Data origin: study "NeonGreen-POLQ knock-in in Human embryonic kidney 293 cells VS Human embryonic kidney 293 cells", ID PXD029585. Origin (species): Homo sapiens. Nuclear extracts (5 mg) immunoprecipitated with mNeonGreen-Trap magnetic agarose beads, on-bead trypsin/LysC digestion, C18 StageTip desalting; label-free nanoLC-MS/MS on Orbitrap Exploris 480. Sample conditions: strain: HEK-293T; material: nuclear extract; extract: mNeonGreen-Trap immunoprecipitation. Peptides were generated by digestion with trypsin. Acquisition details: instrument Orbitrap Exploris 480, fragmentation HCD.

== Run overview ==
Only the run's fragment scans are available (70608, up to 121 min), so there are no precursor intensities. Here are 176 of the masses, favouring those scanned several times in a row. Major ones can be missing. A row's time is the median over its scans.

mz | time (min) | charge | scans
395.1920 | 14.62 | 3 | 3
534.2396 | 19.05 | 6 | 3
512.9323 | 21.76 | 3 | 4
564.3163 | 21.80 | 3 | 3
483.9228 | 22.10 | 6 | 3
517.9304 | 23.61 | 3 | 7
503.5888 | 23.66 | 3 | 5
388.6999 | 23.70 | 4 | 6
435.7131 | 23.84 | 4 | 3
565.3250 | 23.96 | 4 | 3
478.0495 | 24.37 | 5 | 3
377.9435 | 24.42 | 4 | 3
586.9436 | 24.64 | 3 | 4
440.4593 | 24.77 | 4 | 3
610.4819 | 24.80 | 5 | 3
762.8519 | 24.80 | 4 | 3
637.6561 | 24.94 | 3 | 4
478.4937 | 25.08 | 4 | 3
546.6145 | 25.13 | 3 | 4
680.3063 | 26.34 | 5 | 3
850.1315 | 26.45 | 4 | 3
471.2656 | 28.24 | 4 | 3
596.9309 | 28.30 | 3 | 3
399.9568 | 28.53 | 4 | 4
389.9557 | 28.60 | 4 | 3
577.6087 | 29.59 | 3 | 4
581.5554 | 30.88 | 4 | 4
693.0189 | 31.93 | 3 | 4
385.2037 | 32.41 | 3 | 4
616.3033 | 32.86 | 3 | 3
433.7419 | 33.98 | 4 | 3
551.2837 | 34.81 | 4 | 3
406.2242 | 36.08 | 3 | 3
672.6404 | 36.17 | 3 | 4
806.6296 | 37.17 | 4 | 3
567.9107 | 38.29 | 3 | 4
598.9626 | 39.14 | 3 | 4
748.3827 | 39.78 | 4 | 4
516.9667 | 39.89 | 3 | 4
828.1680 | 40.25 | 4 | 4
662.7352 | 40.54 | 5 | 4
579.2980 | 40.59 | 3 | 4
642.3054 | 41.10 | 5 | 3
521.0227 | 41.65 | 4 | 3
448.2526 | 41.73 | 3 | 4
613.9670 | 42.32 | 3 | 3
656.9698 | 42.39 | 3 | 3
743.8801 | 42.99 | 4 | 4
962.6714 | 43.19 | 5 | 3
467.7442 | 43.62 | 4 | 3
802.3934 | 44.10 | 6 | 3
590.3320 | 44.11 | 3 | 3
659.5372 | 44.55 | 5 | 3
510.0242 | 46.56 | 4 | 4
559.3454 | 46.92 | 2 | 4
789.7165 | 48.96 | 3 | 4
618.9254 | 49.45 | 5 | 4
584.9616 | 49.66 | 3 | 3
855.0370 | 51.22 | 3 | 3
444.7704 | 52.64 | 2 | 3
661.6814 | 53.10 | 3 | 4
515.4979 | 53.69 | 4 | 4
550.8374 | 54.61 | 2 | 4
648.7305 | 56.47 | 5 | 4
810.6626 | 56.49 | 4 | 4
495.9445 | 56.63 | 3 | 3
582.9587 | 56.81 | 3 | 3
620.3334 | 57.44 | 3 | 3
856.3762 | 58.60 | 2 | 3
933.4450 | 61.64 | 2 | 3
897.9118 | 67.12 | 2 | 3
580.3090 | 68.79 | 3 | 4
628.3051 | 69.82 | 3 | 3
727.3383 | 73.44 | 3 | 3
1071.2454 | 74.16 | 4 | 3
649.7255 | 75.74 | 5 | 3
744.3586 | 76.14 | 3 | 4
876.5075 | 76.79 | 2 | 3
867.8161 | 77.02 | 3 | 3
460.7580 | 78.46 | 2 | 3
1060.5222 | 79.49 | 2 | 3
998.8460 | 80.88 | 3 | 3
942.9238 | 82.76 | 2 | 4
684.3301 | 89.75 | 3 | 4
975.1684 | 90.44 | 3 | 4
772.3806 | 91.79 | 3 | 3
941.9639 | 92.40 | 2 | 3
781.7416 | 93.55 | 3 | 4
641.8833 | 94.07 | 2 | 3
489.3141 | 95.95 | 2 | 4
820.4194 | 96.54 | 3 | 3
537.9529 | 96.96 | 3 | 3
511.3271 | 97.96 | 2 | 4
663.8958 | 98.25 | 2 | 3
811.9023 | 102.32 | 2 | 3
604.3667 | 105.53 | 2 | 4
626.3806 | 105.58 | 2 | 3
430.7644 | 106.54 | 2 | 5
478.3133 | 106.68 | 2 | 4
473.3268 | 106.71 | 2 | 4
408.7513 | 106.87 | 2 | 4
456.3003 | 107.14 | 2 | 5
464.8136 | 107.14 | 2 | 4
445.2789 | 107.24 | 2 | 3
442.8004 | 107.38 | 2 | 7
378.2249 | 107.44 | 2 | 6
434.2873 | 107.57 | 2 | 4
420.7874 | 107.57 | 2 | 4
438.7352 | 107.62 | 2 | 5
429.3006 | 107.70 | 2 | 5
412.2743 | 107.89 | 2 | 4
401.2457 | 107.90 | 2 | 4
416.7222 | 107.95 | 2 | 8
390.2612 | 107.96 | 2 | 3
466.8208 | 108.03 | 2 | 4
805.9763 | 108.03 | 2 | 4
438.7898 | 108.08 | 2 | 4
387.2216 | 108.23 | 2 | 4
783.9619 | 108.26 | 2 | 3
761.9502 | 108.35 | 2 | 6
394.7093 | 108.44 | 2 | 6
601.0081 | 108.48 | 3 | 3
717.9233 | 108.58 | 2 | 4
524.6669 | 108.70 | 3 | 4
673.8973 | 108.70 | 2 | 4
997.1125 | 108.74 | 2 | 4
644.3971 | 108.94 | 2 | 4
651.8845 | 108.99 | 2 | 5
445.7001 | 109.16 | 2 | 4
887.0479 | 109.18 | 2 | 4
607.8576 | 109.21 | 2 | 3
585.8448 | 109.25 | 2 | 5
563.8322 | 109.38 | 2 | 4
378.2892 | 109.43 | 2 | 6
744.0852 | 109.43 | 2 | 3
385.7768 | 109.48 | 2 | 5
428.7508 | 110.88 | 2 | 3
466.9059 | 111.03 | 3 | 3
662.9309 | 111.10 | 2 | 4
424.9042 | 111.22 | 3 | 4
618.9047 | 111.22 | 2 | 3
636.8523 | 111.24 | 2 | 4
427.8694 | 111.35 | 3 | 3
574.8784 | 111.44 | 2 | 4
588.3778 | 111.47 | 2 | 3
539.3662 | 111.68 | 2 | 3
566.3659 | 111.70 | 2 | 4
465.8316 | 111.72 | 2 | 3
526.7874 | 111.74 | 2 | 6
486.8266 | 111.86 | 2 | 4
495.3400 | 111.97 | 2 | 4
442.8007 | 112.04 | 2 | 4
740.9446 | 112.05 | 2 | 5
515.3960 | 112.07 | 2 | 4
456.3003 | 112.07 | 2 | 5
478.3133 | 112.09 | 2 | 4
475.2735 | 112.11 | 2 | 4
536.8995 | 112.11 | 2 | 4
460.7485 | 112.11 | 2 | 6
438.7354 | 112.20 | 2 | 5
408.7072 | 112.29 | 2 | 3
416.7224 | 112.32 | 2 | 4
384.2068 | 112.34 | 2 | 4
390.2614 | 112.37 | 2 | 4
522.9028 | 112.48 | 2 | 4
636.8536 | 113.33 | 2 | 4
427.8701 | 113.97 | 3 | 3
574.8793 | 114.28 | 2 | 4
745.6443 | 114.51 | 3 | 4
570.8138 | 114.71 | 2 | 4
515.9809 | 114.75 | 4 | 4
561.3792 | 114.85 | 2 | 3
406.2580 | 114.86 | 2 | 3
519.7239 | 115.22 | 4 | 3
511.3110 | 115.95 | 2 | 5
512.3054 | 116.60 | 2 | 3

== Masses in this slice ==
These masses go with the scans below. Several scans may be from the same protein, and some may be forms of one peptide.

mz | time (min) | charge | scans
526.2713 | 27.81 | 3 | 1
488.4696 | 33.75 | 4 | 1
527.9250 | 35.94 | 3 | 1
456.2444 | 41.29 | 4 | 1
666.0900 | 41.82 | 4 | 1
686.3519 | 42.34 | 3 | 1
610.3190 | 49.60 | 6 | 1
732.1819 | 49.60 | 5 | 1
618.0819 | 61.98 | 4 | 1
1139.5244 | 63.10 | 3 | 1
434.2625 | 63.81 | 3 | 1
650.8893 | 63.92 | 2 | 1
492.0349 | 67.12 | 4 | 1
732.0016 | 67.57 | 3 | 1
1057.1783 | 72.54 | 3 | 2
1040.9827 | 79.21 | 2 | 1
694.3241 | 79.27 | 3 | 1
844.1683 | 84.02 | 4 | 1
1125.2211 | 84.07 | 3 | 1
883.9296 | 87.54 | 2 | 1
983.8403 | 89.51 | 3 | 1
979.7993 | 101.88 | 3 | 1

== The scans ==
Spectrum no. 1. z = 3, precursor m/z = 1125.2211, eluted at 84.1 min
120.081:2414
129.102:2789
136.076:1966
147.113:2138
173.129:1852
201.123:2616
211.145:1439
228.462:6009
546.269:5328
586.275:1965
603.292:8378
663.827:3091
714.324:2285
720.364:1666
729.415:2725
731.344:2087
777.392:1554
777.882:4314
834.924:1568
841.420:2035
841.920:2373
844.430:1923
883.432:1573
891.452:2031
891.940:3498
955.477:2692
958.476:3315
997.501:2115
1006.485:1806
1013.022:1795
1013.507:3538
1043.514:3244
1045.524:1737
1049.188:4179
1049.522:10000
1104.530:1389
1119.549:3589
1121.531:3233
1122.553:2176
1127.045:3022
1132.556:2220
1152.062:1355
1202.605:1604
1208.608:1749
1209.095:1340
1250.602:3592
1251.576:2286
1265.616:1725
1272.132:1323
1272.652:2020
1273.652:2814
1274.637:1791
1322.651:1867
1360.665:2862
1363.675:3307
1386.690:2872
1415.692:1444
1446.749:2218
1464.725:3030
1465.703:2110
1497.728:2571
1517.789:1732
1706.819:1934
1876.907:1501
Identified fragments:
- y1 +K, 147.113
- y5, 546.269
- y6 +G, 603.292
- y7 +Q, 731.344
- y8 +L, 844.430
- y9 +N, 958.476
- y10 +Y, 1121.531
- y11 +E, 1250.602
- y12 +L, 1363.675
- y13 +T, 1464.725
- y15 +NQ, 1706.819
- y17 +GL, 1876.907
- y28+++, 1049.188
- b9, 1013.507
- b11 +FL, 1273.652
- b12 +S, 1360.665
- b13 +H, 1497.728
- b14++ +G, 777.882
- b16++ +LN, 891.452
- b17++ +Q, 955.477
- b20++ +TLE, 1127.045
- b21++ +Y, 1208.608
- b22++ +N, 1265.616
- y1-H2O, 129.102
- y6-NH3, 586.275
- y7-NH3, 714.324
- y10-NH3, 1104.530
- b18-NH3++, 997.501
- a2, 201.123
- p-NH3+++, 1119.549
- internal-PL, 211.145
- imm. F, 120.081
- imm. Y, 136.076
- y28+++ isotope, 1049.522
Putative peptide: LDPLESSRDFLSHGLNQTLEYNLQGPGNMK
Estimated probability: 0.99
Alternatives: none

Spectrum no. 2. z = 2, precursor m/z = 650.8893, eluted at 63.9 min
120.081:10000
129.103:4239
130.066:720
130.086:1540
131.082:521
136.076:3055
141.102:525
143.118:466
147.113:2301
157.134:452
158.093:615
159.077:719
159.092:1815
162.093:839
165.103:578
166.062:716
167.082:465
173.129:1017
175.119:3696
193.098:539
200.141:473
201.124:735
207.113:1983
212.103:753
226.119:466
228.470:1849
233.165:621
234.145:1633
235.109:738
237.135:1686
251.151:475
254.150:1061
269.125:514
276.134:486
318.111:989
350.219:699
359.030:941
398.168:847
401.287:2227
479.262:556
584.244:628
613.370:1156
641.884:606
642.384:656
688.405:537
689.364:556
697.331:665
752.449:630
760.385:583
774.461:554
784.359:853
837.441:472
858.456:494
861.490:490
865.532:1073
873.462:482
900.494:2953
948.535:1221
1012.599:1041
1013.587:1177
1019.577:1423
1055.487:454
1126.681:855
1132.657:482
Identified fragments:
- y1 +R, 175.119
- y3 +IL, 401.287
- y5 +PD, 613.370
- b2 +AS, 159.077
- b6, 688.405
- b8 +PD, 900.494
- b9 +I, 1013.587
- b10 +L, 1126.681
- y1-NH3, 158.093
- y6-NH3, 752.449
- y7-NH3, 865.532
- y8-NH3, 1012.599
- b3-H2O, 254.150
- a2, 131.082
- p-H2O++, 641.884
- p-NH3++, 642.384
- imm. F, 120.081
Putative peptide: ASLFIRPDILR
Estimated probability: 0.99
Alternatives: none

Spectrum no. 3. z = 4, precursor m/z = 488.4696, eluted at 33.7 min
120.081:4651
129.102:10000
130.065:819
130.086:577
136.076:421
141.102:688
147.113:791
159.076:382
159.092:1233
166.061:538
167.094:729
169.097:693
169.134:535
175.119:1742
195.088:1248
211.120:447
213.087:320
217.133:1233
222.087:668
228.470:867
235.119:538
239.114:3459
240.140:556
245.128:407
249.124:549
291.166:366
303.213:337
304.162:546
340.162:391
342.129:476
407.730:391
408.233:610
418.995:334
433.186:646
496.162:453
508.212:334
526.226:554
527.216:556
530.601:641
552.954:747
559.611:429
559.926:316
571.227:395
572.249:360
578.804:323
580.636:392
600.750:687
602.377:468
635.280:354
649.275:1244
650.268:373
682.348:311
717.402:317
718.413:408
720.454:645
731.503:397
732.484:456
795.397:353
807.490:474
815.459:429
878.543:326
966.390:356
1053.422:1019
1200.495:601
Identified fragments:
- y1 +R, 175.119
- y8, 1053.422
- y8++, 527.216
- y9 +F, 1200.495
- y9++, 600.750
- y10++ +P, 649.275
- y10+++, 433.186
- b2 +TH, 239.114
- b3 +T, 340.162
- b5 +GE, 526.226
- b5-H2O, 508.212
- a2, 211.120
- imm. F, 120.081
- imm. Y, 136.076
Putative peptide: THTGEKPFKC(diox)PYCDHR
Estimated probability: 0.20
Alternatives: THTGEKPFKCPYC(diox)DHR (0.20); none of these (0.60)
The doubt is over which residue is modified.

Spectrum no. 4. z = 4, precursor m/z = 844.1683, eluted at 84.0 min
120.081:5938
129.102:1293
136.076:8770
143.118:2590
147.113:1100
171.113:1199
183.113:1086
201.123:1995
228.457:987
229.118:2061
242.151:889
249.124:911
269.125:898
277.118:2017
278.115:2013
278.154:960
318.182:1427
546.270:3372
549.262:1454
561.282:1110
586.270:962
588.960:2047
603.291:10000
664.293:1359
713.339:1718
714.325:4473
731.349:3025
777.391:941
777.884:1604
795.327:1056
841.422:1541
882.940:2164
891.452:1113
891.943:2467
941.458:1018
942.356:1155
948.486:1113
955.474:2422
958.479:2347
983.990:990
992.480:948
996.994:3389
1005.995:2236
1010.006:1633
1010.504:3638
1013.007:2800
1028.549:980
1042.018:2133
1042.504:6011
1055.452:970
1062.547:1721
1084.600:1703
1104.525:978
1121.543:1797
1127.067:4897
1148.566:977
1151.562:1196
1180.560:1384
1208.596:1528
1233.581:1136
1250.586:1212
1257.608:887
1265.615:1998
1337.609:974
Same neutral mass as scan 1, at another charge and at about the same time. The peaks in common include that scan's b22++, y1, y5, y6, y7, y9, y10 and y11.
Identified fragments:
- y1 +K, 147.113
- y2 +M, 278.154
- y5 +PGN, 546.270
- y6 +G, 603.291
- y7 +Q, 731.349
- y9 +NL, 958.479
- y10 +Y, 1121.543
- y10++, 561.282
- y11 +E, 1250.586
- b2 +LD, 229.118
- b14++, 777.884
- b16++ +LN, 891.452
- b17++ +Q, 955.474
- b18++ +T, 1005.995
- b19++ +L, 1062.547
- b20++ +E, 1127.067
- b21++ +Y, 1208.596
- b22++ +N, 1265.615
- y1-H2O, 129.102
- y6-NH3, 586.270
- y7-NH3, 714.325
- y9-NH3, 941.458
- y10-NH3, 1104.525
- y19-H2O++, 1042.018
- y19-NH3++, 1042.504
- b16-NH3++, 882.940
- b18-H2O++, 996.994
- a2, 201.123
- internal-LQ, 242.151
- internal-PGN, 269.125
- internal-YN, 278.115
- imm. F, 120.081
- imm. Y, 136.076
Putative peptide: LDPLESSRDFLSHGLNQTLEYNLQGPGNMK
Estimated probability: 0.90
Alternatives: none
Likely co-fragmented peptide: GIFEPFGRIESIQLM(ox)MDSETGR [z=3] - b2 171.113, b3 318.182, y5 549.262, y6 664.293, y7 795.327, y9 1055.452

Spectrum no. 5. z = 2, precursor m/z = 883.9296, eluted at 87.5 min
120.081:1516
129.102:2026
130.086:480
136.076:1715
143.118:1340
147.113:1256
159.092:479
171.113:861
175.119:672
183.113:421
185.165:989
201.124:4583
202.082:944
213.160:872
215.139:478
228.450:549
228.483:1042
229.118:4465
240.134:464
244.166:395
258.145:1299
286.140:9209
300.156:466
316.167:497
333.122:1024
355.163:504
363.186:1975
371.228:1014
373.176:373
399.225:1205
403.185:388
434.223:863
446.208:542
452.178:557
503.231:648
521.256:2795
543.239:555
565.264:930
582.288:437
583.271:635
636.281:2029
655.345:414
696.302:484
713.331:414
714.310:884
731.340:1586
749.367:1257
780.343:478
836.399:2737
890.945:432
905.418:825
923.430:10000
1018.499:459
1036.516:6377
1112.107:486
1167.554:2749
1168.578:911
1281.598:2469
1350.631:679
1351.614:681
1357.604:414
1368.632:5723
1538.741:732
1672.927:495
Identified fragments:
- y1 +K, 147.113
- y3 +SE, 363.186
- y4 +A, 434.223
- y5 +S, 521.256
- y6 +D, 636.281
- y7 +L, 749.367
- y8 +S, 836.399
- y9 +S, 923.430
- y10 +I, 1036.516
- y11 +M, 1167.554
- y12 +N, 1281.598
- y13 +S, 1368.632
- y15 +GL, 1538.741
- b2 +DL, 229.118
- b3 +G, 286.140
- b4 +L, 399.225
- b7 +SNM, 731.340
- y1-H2O, 129.102
- y1-NH3, 130.086
- y9-H2O, 905.418
- y13-H2O, 1350.631
- y13-NH3, 1351.614
- b6-H2O, 582.288
- b6-NH3, 583.271
- b7-H2O, 713.331
- b7-NH3, 714.310
- a2, 201.124
- a3, 258.145
- a4, 371.228
- internal-LG-CO, 143.118
- internal-LG, 171.113
- internal-SN, 202.082
- internal-SNM, 333.122
- internal-SSLD, 403.185
- internal-LSNM, 446.208
Putative peptide: DLGLSNMISSLDSASEK
Estimated probability: 0.99
Alternatives: none

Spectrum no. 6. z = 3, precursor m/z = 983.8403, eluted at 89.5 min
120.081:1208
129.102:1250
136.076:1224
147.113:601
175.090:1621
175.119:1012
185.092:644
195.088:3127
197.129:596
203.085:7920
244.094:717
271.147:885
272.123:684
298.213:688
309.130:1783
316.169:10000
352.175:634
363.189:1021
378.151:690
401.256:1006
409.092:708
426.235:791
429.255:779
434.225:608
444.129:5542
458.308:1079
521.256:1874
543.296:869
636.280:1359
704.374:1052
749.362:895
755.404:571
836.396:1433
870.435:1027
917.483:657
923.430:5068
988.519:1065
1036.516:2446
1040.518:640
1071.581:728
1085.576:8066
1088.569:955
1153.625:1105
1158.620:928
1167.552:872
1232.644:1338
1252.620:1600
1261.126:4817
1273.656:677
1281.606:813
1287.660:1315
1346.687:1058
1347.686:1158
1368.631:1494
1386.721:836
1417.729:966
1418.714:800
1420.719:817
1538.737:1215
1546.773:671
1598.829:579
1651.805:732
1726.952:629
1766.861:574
Against scan 5, the neutral mass is about 1182.65 Da heavier. Shared peaks include that scan's y7, y8, y9, y10, y11, y12, y13 and y15.
Identified fragments:
- y1 +K, 147.113
- y3 +SE, 363.189
- y4 +A, 434.225
- y5 +S, 521.256
- y6 +D, 636.280
- y7 +L, 749.362
- y8 +S, 836.396
- y9 +S, 923.430
- y10 +I, 1036.516
- y11 +M, 1167.552
- y12 +N, 1281.606
- y13 +S, 1368.631
- y15 +GL, 1538.737
- y16 +L, 1651.805
- y17 +D, 1766.861
- y24++, 1261.126
- b2 +MA, 203.085
- b3 +L, 316.169
- b4 +L, 429.255
- y1-H2O, 129.102
- y24-NH3++, 1252.620
- a2, 175.090
- a4, 401.256
- internal-PS, 185.092
- internal-ALL, 298.213
- internal-PSLQ, 426.235
Putative peptide: MALLPSLQSNKDLGLSNMISSLDSASEK
Estimated probability: 0.90
Alternatives: none

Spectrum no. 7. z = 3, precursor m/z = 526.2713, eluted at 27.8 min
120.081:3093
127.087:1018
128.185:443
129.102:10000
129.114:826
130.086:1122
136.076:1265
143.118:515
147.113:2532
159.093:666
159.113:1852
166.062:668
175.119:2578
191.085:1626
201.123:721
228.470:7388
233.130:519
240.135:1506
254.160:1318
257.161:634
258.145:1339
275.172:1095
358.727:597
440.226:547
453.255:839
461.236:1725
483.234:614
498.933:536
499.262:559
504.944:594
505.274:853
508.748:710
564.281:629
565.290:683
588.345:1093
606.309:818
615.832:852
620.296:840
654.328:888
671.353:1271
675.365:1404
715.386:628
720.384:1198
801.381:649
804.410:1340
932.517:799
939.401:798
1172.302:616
Identified fragments:
- y1 +K, 147.113
- y2 +Q, 275.172
- y4 +GE, 461.236
- y6 +TL, 675.365
- y7 +E, 804.410
- y11++, 615.832
- y13++ +AQ, 715.386
- y1-H2O, 129.102
- y1-NH3, 130.086
- y2-H2O, 257.161
- y2-NH3, 258.145
- y12-NH3++, 671.353
- a2, 191.085
Putative peptide: M(ox)AQGQLKETLGEQK
Estimated probability: 0.99
Alternatives: none

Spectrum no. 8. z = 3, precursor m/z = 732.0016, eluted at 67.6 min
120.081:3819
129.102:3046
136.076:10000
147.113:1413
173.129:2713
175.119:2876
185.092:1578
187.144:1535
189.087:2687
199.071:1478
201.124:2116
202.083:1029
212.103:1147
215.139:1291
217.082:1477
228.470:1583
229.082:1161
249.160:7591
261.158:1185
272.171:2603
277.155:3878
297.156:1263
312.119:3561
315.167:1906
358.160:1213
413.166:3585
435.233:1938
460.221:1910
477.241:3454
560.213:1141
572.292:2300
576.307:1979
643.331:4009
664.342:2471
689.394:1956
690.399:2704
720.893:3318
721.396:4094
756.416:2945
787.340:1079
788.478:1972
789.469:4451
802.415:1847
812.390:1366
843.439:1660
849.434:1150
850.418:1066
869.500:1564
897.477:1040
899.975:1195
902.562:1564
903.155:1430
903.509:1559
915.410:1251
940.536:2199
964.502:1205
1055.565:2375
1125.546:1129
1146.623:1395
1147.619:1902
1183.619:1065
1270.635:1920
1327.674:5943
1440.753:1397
Identified fragments:
- y1 +K, 147.113
- y2 +N, 261.158
- y6, 787.340
- y7 +Q, 915.410
- b2 +(ac)-AD, 229.082
- y1-H2O, 129.102
- b3-H2O, 312.119
- b4-H2O, 413.166
- imm. F, 120.081
Putative peptide: (ac)-ADTTPNGPQGAGAVQFM(ox)MTNK
Estimated probability: 0.50
Alternatives: (ac)-ADTTPNGPQGAGAVQFMM(ox)TNK (0.40)
The doubt is over which residue is modified.
Likely co-fragmented peptide: IYNSIYIGSQDALIAHYPR [z=3] - y1 175.119, y2 272.171, b2 277.155, y3 435.233, y4 572.292, y5 643.331, y6 756.416, y7 869.500, y8 940.536, y9 1055.565, y10 1183.619, y12 1327.674, y13 1440.753

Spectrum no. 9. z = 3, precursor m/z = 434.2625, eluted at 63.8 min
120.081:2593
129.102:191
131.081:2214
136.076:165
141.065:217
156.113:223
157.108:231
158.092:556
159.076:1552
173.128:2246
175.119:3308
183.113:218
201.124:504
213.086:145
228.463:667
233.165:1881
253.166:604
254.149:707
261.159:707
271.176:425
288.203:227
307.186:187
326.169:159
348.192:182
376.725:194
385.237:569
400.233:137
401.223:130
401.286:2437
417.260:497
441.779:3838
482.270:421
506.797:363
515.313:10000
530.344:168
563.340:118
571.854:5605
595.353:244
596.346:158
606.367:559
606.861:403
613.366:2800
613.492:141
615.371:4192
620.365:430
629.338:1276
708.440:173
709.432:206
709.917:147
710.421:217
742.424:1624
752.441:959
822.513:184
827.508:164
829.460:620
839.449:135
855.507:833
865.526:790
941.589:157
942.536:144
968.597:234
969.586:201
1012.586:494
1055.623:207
Same neutral mass as scan 2, at another charge and at about the same time. Shared peaks include scan 2's b2, y1, y3 and y5.
Identified fragments:
- y1 +R, 175.119
- y2 +L, 288.203
- y3 +I, 401.286
- y5 +PD, 613.366
- y5++, 307.186
- y6++ +R, 385.237
- y7++ +I, 441.779
- y8++ +F, 515.313
- y9++ +L, 571.854
- y10++ +S, 615.371
- b2 +AS, 159.076
- y1-H2O, 157.108
- y1-NH3, 158.092
- y2-NH3, 271.176
- y5-H2O, 595.353
- y6-NH3, 752.441
- y6-NH3++, 376.725
- y7-NH3, 865.526
- y8-NH3, 1012.586
- y8-NH3++, 506.797
- y9-NH3++, 563.340
- y10-H2O++, 606.367
- y10-NH3++, 606.861
- b2-H2O, 141.065
- b3-H2O, 254.149
- a2, 131.081
- internal-SL-CO, 173.128
- internal-SL-H2O, 183.113
- internal-SL, 201.124
- internal-PD, 213.086
- internal-LF-CO, 233.165
- internal-LF, 261.159
- internal-PDI, 326.169
- internal-SLF, 348.192
- internal-FIR, 417.260
- internal-IRPD, 482.270
- internal-LFIR, 530.344
- imm. F, 120.081
Putative peptide: ASLFIRPDILR
Estimated probability: 0.99
Alternatives: none

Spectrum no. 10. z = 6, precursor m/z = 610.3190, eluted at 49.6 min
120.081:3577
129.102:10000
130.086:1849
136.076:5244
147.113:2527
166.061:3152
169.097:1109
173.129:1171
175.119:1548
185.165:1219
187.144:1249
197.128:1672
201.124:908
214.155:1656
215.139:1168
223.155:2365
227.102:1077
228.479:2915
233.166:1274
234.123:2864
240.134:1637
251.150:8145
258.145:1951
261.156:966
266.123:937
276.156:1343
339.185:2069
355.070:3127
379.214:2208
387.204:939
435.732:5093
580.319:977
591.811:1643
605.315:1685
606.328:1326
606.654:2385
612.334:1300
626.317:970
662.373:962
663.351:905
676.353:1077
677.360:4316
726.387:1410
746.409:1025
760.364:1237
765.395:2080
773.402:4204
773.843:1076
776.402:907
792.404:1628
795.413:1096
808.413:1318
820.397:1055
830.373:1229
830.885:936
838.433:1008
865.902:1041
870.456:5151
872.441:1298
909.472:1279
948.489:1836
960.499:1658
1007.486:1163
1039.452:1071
Identified fragments:
- y1 +K, 147.113
- y2 +E, 276.156
- y5 +SLE, 605.315
- y6 +A, 676.353
- y7 +P, 773.402
- y7++, 387.204
- y8 +P, 870.456
- y8++, 435.732
- y16++, 909.472
- y16+++, 606.654
- y20+++, 765.395
- b2 +LH, 251.150
- b3 +Q, 379.214
- b14++, 795.413
- y1-H2O, 129.102
- y1-NH3, 130.086
- y2-H2O, 258.145
- b6-H2O, 662.373
- b6-NH3, 663.351
- b17-NH3++, 960.499
- a2, 223.155
- internal-PA, 169.097
- internal-LS-CO, 173.129
- internal-IT-CO, 187.144
- internal-IT-H2O, 197.128
- internal-LS, 201.124
- internal-IT, 215.139
- internal-PE, 227.102
- internal-HQ, 266.123
- imm. F, 120.081
Putative peptide: LHQITSQLSHAFPELHPRPNPEEKPPASLEEK
Estimated probability: 0.90
Alternatives: none

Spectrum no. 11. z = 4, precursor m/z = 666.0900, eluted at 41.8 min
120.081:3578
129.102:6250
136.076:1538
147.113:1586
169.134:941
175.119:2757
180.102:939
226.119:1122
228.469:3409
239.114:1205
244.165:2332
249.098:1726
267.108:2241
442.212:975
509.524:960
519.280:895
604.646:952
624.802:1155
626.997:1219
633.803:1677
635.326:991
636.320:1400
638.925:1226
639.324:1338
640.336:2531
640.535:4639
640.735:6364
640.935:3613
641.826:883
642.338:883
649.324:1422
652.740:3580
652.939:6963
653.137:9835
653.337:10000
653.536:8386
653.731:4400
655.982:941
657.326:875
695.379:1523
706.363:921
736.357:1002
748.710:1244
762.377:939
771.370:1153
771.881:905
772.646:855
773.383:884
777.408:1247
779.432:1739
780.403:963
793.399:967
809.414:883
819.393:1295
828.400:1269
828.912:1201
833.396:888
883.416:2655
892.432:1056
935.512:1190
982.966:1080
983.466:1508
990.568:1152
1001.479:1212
Identified fragments:
- y1 +K, 147.113
- y4 +DKE, 519.280
- y6 +LF, 779.432
- y8 +GV, 935.512
- b2 +EH, 267.108
- b13++, 771.370
- b14++ +N, 828.400
- b16++ +AG, 892.432
- y1-H2O, 129.102
- y5-NH3, 649.324
- b2-H2O, 249.098
- b13-H2O++, 762.377
- b14-H2O++, 819.393
- b16-H2O++, 883.416
- a2, 239.114
- imm. F, 120.081
Putative peptide: EHPLQRNHEDTLANAGVLFDKEK
Estimated probability: 0.90
Alternatives: none

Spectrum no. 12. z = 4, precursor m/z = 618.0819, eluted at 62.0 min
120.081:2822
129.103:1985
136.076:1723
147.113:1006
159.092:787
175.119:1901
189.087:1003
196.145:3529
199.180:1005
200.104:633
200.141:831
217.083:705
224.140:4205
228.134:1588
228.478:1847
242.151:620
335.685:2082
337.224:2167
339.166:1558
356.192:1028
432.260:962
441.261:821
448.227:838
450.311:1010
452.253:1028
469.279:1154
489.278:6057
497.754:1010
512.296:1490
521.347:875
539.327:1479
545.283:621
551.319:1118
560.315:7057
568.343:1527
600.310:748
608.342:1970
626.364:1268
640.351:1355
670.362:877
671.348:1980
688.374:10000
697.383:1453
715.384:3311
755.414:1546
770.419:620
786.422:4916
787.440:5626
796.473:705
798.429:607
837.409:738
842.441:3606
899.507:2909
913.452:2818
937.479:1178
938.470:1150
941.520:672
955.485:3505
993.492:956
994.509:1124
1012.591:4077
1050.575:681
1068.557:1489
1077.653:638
Identified fragments:
- y1 +R, 175.119
- y5, 626.364
- y7 +GL, 796.473
- y10 +PLA, 1077.653
- y10++, 539.327
- b7, 837.409
- y5-H2O, 608.342
- imm. W, 159.092
Putative peptide: QWHSQGLLQAQDPLAGLPKPER
Estimated probability: 0.60
Alternatives: none of these (0.40)

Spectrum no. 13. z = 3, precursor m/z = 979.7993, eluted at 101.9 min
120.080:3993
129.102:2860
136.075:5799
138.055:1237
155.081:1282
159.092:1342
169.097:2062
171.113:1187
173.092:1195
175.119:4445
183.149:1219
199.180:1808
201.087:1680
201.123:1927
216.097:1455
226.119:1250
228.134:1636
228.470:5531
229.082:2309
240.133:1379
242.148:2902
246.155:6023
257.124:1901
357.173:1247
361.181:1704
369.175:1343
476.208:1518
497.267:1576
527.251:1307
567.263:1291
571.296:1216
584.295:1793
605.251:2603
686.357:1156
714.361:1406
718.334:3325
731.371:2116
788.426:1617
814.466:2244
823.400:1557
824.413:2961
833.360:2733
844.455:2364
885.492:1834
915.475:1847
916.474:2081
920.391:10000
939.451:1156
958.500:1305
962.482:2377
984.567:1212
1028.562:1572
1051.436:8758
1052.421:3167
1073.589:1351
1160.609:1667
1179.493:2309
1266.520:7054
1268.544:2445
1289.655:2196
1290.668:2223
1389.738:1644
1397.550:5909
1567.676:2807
Identified fragments:
- y1 +R, 175.119
- y2 +A, 246.155
- y3 +D, 361.181
- y4 +D, 476.208
- y5 +E, 605.251
- y6 +I, 718.334
- y7 +D, 833.360
- y8 +S, 920.391
- y9 +M, 1051.436
- y10 +Q, 1179.493
- y11 +S, 1266.520
- y12 +M, 1397.550
- y14 +GI, 1567.676
- b6, 731.371
- b7 +L, 844.455
- b8 +N, 958.500
- internal-LG, 171.113
- internal-SQ, 216.097
- internal-LN, 228.134
- internal-LQ, 242.148
- internal-QQ, 257.124
- internal-DLQ, 357.173
- imm. F, 120.080
Putative peptide: VDLQQFLNGQNLGIMSQMSDIEDDAR
Estimated probability: 0.99
Alternatives: none

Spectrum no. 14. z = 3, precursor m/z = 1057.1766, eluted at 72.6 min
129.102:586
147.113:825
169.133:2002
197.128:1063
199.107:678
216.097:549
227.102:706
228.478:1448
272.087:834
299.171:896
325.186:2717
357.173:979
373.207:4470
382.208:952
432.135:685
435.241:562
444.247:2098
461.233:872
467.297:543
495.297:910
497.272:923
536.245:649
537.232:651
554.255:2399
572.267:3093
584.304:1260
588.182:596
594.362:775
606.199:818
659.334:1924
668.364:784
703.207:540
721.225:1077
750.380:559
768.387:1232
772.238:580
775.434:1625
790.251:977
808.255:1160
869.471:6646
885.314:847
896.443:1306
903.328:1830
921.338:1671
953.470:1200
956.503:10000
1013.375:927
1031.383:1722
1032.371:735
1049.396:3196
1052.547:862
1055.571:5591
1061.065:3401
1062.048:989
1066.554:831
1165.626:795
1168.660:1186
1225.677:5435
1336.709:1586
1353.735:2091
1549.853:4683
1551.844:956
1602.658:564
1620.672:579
Identified fragments:
- y1 +K, 147.113
- y3 +PE, 373.207
- y4 +A, 444.247
- y6 +SQ, 659.334
- y8 +PL, 869.471
- y8++, 435.241
- y9 +S, 956.503
- y10 +V, 1055.571
- y11 +L, 1168.660
- y12 +G, 1225.677
- y13 +Q, 1353.735
- y15 +PV, 1549.853
- y15++, 775.434
- y21++, 1061.065
- b7, 606.199
- b8 +D, 721.225
- b9 +S, 808.255
- b10 +L, 921.338
- b11 +Q, 1049.396
- b17, 1620.672
- y1-H2O, 129.102
- y13-NH3, 1336.709
- y13-H2O++, 668.364
- y21-NH3++, 1052.547
- b3-H2O, 272.087
- b7-H2O, 588.182
- b8-H2O, 703.207
- b9-H2O, 790.251
- b10-H2O, 903.328
- b11-H2O, 1031.383
- b11-NH3, 1032.371
- b17-H2O, 1602.658
- internal-PV-CO, 169.133
- internal-PV, 197.128
- internal-PT, 199.107
- internal-SQ, 216.097
- internal-PE, 227.102
- internal-QGL, 299.171
- internal-QPV, 325.186
- internal-PTGT, 357.173
- internal-PVQG, 382.208
- internal-PLSQA, 497.272
- internal-PTGTSQ, 572.267
- internal-PVQGLV, 594.362
Putative peptide: DSSSDGGDSLQPTGTSQPVQGLVSPLSQAPEK
Estimated probability: 0.99
Alternatives: none

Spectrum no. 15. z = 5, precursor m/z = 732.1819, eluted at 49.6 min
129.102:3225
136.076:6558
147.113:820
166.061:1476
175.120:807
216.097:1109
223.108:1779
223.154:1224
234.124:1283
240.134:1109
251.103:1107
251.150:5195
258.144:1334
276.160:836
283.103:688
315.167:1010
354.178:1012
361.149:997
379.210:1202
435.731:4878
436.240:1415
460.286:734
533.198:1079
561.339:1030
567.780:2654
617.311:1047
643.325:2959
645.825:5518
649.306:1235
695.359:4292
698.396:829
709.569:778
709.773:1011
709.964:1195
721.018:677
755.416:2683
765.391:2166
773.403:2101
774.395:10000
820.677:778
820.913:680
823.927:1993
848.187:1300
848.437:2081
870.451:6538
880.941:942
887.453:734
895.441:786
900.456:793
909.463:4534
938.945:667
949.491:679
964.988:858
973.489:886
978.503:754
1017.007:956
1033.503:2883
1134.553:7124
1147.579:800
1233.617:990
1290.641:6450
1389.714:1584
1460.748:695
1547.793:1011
Same neutral mass as scan 10, in a different charge state and at about the same time. Shared peaks include scan 10's b3, y1, y2, y7, y8, y8++, y16++ and y20+++.
Identified fragments:
- y1 +K, 147.113
- y2 +E, 276.160
- y7, 773.403
- y8 +P, 870.451
- y8++, 435.731
- y16++, 909.463
- y20++, 1147.579
- y20+++, 765.391
- y31^5, 709.569
- b2 +LH, 251.150
- b3 +Q, 379.210
- b13, 1460.748
- y1-H2O, 129.102
- y2-H2O, 258.144
- y14-NH3++, 774.395
- y16-H2O++, 900.456
- a2, 223.154
- y31^5 isotope, 709.773
Putative peptide: LHQITSQLSHAFPELHPRPNPEEKPPASLEEK
Estimated probability: 0.90
Alternatives: none

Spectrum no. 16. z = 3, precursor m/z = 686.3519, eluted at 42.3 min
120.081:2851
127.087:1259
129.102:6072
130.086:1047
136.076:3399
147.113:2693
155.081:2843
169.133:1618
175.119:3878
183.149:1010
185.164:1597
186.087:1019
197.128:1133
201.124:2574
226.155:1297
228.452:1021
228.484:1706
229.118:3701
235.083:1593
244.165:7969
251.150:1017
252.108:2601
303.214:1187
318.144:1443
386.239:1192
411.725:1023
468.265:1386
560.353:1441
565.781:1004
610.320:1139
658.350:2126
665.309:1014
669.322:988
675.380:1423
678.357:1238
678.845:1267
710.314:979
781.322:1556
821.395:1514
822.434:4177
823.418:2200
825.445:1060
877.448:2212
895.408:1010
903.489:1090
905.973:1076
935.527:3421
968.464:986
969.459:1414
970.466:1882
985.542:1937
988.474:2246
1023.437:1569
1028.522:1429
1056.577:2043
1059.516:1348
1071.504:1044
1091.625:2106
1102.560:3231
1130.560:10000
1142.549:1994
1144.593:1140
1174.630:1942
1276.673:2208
Identified fragments:
- y1 +R, 175.119
- y2 +K, 303.214
- y4 +KE, 560.353
- y5 +D, 675.380
- y6 +F, 822.434
- y6++, 411.725
- y7 +L, 935.527
- y7++, 468.265
- y9 +GV, 1091.625
- y16++, 903.489
- b2 +NH, 252.108
- b6, 710.314
- b8 +AN, 895.408
- b10 +AG, 1023.437
- y5-NH3, 658.350
- b2-NH3, 235.083
- internal-KEK, 386.239
- imm. F, 120.081
Putative peptide: NHEDTLANAGVLFDKEKR
Estimated probability: 0.99
Alternatives: none

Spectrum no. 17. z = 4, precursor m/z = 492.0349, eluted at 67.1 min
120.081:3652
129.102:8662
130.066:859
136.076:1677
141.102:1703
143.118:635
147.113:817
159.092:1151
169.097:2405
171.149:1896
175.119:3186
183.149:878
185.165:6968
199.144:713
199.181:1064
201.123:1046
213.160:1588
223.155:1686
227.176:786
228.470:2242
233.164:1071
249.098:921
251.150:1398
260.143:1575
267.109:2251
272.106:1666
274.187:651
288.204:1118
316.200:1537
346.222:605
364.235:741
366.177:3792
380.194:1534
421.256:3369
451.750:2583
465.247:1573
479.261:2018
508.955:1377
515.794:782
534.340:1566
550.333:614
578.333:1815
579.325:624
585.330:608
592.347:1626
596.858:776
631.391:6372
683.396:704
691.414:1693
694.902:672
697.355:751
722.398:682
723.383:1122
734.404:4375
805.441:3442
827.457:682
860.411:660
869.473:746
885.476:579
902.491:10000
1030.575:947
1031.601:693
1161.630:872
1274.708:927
Identified fragments:
- y1 +R, 175.119
- y2 +V, 274.187
- y3 +F, 421.256
- y4 +L, 534.340
- y5 +P, 631.391
- y5++, 316.200
- y6 +C, 734.404
- y7 +A, 805.441
- y8 +P, 902.491
- y8++, 451.750
- y9 +K, 1030.575
- y9++, 515.794
- y10 +M, 1161.630
- y11 +I, 1274.708
- y13+++ +HI, 508.955
- y14++ +E, 827.457
- b2 +IV, 213.160
- b5 +VEH, 578.333
- b6 +I, 691.414
- y8-NH3, 885.476
- a2, 185.165
- a5, 550.333
- internal-PA-CO, 141.102
- internal-PA, 169.097
- internal-VV-CO, 171.149
- internal-VV, 199.144
- internal-II-CO, 199.181
- internal-HI-CO, 223.155
- internal-II, 227.176
- internal-EH-H2O, 249.098
- internal-HI, 251.150
- internal-MK, 260.143
- internal-EH, 267.109
- internal-PAC, 272.106
- internal-HII, 364.235
- internal-VEH, 366.177
- internal-EHI, 380.194
- internal-VVEH, 465.247
- internal-VEHI, 479.261
- imm. F, 120.081
Putative peptide: IVVEHIIMKPACPLFVR
Estimated probability: 0.99
Alternatives: none

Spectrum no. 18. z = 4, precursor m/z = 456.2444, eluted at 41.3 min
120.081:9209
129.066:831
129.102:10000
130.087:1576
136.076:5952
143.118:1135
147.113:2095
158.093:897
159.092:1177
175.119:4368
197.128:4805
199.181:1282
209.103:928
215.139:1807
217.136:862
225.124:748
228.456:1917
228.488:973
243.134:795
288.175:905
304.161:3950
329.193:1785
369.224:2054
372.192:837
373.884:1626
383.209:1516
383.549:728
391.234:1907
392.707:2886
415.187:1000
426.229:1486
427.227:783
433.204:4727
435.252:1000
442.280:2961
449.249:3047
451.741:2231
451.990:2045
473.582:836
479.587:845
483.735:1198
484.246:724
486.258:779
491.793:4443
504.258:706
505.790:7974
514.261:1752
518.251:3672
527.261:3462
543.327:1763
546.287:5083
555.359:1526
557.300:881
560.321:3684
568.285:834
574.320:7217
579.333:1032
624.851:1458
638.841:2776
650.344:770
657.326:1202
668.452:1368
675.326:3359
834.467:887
Identified fragments:
- y1 +R, 175.119
- y2 +E, 304.161
- y3 +E, 433.204
- y4 +L, 546.287
- y5 +E, 675.326
- b4, 514.261
- b6++ +NR, 392.707
- b7++ +L, 449.249
- b8++ +L, 505.790
- b9++ +H, 574.320
- b10++ +E, 638.841
- b10+++, 426.229
- y1-NH3, 158.093
- y5-H2O, 657.326
- b2-NH3++, 120.081
- p-H2O++++, 451.741
- p-NH3++++, 451.990
- internal-EL-CO, 215.139
- internal-EL-H2O, 225.124
- internal-EL, 243.134
Putative peptide: VREENRLLHELEER
Estimated probability: 0.99
Alternatives: none

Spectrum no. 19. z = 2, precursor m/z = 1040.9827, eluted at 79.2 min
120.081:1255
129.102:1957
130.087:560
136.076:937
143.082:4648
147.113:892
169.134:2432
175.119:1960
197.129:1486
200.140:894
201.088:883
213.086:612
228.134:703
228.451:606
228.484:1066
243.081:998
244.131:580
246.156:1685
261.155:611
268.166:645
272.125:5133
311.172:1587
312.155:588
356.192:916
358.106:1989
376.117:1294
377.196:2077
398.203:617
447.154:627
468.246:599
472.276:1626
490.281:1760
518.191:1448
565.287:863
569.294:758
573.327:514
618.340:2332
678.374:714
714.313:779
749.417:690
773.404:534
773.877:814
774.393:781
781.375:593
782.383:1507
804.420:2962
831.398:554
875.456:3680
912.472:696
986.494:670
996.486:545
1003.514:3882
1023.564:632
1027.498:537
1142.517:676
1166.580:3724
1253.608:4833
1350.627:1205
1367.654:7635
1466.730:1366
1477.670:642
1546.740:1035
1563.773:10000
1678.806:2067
Identified fragments:
- y1 +R, 175.119
- y2 +A, 246.156
- y3 +M, 377.196
- y4 +L, 490.281
- y5 +Q, 618.340
- y6 +W, 804.420
- y7 +A, 875.456
- y8 +Q, 1003.514
- y9 +Y, 1166.580
- y10 +S, 1253.608
- y11 +N, 1367.654
- y12 +V, 1466.730
- y13 +P, 1563.773
- y13++, 782.383
- y14 +D, 1678.806
- b2 +AA, 143.082
- b3 +E, 272.125
- b5 +MD, 518.191
- b7 +PV, 714.313
- y8-NH3, 986.494
- y11-NH3, 1350.627
- y13-NH3, 1546.740
- y13-NH3++, 773.877
- y14-NH3++, 831.398
- a3, 244.131
- internal-PV-CO, 169.134
- internal-PV, 197.129
- internal-AE, 201.088
- internal-DP, 213.086
- internal-PVN, 311.172
- internal-DPV, 312.155
- internal-EMD-H2O, 358.106
- internal-EMD, 376.117
- internal-PVNS, 398.203
- internal-AEMD, 447.154
- imm. Y, 136.076
Putative peptide: AAEMDPVNSYQAWQLMAR
Estimated probability: 0.99
Alternatives: none

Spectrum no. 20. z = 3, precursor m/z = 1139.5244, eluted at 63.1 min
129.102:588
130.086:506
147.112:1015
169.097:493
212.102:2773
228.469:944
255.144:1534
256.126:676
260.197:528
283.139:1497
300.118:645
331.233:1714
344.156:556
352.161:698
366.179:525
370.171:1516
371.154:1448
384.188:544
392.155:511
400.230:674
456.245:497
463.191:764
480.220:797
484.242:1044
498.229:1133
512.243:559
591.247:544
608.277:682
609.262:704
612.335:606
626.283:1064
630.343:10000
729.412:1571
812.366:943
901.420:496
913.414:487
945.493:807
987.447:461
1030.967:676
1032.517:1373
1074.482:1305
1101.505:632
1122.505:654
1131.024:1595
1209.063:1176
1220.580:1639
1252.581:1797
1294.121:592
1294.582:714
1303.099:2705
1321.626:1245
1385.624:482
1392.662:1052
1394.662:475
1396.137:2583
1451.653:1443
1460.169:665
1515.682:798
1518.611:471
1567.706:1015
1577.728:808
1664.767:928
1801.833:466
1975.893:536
Identified fragments:
- y1 +K, 147.112
- y2 +L, 260.197
- y3 +A, 331.233
- y6 +PSD, 630.343
- y7 +V, 729.412
- y9 +SE, 945.493
- y10 +S, 1032.517
- y12 +GM, 1220.580
- y13 +T, 1321.626
- y14 +A, 1392.662
- y17 +SGQ, 1664.767
- y18 +H, 1801.833
- y18++, 901.420
- y20++ +GD, 987.447
- y21++ +S, 1030.967
- y22++ +S, 1074.482
- y23++ +L, 1131.024
- y25++ +GV, 1209.063
- y26++ +S, 1252.581
- y27++ +T, 1303.099
- y28++ +W, 1396.137
- y29++ +Q, 1460.169
- y31++ +SQ, 1567.706
- y33+++ +PA, 1101.505
- b3 +GGP, 212.102
- b4 +A, 283.139
- b5 +S, 370.171
- b6 +Q, 498.229
- b7 +Q, 626.283
- b8 +W, 812.366
- b9 +T, 913.414
- y1-H2O, 129.102
- y1-NH3, 130.086
- y6-H2O, 612.335
- y23-NH3++, 1122.505
- y27-NH3++, 1294.582
- y29-NH3++, 1451.653
- y30-NH3++, 1515.682
- b5-H2O, 352.161
- b6-H2O, 480.220
- b7-H2O, 608.277
- b7-NH3, 609.262
- a4, 255.144
- internal-PA, 169.097
- internal-PAS, 256.126
- internal-PSD, 300.118
- internal-SQQ, 344.156
- internal-PSDA, 371.154
- internal-PASQ, 384.188
- internal-PSDAL, 484.242
- internal-PASQQ, 512.243
Putative peptide: GGPASQQWTSGVLSSGDHSGQATGMSSEVPSDALK
Estimated probability: 0.99
Alternatives: none

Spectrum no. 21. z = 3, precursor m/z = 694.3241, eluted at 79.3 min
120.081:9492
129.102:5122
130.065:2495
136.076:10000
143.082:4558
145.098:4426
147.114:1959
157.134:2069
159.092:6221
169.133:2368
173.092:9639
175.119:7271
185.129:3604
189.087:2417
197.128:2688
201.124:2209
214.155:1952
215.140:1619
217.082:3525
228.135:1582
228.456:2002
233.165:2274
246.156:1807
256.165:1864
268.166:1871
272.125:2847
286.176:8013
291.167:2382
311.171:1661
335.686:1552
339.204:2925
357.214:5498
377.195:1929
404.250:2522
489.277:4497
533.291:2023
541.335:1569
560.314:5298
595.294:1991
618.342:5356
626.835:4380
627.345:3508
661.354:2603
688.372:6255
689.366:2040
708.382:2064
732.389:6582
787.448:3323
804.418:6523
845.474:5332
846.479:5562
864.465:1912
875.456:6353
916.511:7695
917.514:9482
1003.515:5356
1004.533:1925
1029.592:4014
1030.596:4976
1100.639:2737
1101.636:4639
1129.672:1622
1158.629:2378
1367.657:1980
Same neutral mass as scan 19, at another charge and at about the same time. Recurring here: scan 19's y1, y2, y3, y5, y6, y7, y8 and y11.
Identified fragments:
- y1 +R, 175.119
- y2 +A, 246.156
- y3 +M, 377.195
- y5 +QL, 618.342
- y6 +W, 804.418
- y7 +A, 875.456
- y8 +Q, 1003.515
- y11 +NSY, 1367.657
- b2 +AA, 143.082
- b3 +E, 272.125
- internal-PVN, 311.171
- imm. Y, 136.076
- imm. W, 159.092
Putative peptide: AAEMDPVNSYQAWQLMAR
Estimated probability: 0.99
Alternatives: none

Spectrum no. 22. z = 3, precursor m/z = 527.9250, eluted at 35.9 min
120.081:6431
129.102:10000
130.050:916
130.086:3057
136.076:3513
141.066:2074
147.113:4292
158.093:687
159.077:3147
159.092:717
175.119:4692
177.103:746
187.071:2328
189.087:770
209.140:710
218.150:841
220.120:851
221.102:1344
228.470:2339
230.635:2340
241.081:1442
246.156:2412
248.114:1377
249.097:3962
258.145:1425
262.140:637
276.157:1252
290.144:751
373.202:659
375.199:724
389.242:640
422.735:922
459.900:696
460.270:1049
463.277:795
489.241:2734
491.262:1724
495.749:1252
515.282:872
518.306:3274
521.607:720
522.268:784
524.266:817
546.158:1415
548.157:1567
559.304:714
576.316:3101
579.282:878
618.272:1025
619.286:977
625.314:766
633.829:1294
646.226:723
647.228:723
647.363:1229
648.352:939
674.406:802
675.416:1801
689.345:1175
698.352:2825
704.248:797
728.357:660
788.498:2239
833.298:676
Identified fragments:
- y1 +R, 175.119
- y3++ +ER, 230.635
- y6++ +GLD, 373.202
- y7++ +V, 422.735
- y8++ +H, 491.262
- y10++ +GL, 576.316
- y11++ +D, 633.829
- y12++ +E, 698.352
- b2 +GE, 187.071
- y1-NH3, 158.093
- y11-NH3++, 625.314
- y12-H2O++, 689.345
- a2, 159.077
Putative peptide: GEEDGLHVGLDERR
Estimated probability: 0.99
Alternatives: none

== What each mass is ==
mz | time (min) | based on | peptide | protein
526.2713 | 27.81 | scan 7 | M(ox)AQGQLKETLGEQK | ZNF536
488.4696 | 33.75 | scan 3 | THTGEKPFKC(diox)PYCDHR (only a guess) | ZNF536, if the peptide is right
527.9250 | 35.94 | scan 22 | GEEDGLHVGLDERR | ZNF536
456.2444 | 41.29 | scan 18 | VREENRLLHELEER | ZNF536
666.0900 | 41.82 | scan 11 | EHPLQRNHEDTLANAGVLFDKEK | ZNF536
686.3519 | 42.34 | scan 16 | NHEDTLANAGVLFDKEKR | ZNF536
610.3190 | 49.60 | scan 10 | LHQITSQLSHAFPELHPRPNPEEKPPASLEEK | ZNF536
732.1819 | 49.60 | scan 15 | LHQITSQLSHAFPELHPRPNPEEKPPASLEEK | ZNF536
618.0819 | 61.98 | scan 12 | QWHSQGLLQAQDPLAGLPKPER (uncertain) | ZNF536, if the peptide is right
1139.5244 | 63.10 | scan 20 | GGPASQQWTSGVLSSGDHSGQATGMSSEVPSDALK | ZNF536
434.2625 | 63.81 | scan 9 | ASLFIRPDILR | ZNF536
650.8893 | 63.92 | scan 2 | ASLFIRPDILR | ZNF536
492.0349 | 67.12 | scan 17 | IVVEHIIMKPACPLFVR | TMEM33
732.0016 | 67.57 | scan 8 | (ac)-ADTTPNGPQGAGAVQFM(ox)MTNK (site uncertain) | TMEM33
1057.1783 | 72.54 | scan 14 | DSSSDGGDSLQPTGTSQPVQGLVSPLSQAPEK | ZNF536
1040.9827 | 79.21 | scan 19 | AAEMDPVNSYQAWQLMAR | ZNF536
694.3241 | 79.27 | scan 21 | AAEMDPVNSYQAWQLMAR | ZNF536
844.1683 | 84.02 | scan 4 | LDPLESSRDFLSHGLNQTLEYNLQGPGNMK | ZNF536
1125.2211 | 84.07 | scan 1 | LDPLESSRDFLSHGLNQTLEYNLQGPGNMK | ZNF536
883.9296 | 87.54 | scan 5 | DLGLSNMISSLDSASEK | ZNF536
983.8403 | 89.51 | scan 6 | MALLPSLQSNKDLGLSNMISSLDSASEK | ZNF536
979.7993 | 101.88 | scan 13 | VDLQQFLNGQNLGIMSQMSDIEDDAR | ZNF536

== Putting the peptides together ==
- Scans 1, 2, 4, 5, 6, 7, 9, 10, 11, 13, 14, 15, 16, 18, 19, 20, 21 and 22: 14 peptides of Zinc finger protein 536 (ZNF536, O15090). These scans cover residues 36-67, 100-125, 192-205, 512-529, 541-564, 598-627, 659-672, 829-839, 852-886, 1051-1092 and 1200-1231 of its 1300 residues. Scans 3 and 12 may belong here too.
- Scans 8 and 17: 2 peptides of Transmembrane protein 33 (TMEM33, P57088). These scans cover residues 2-22 and 213-229 of its 247 residues.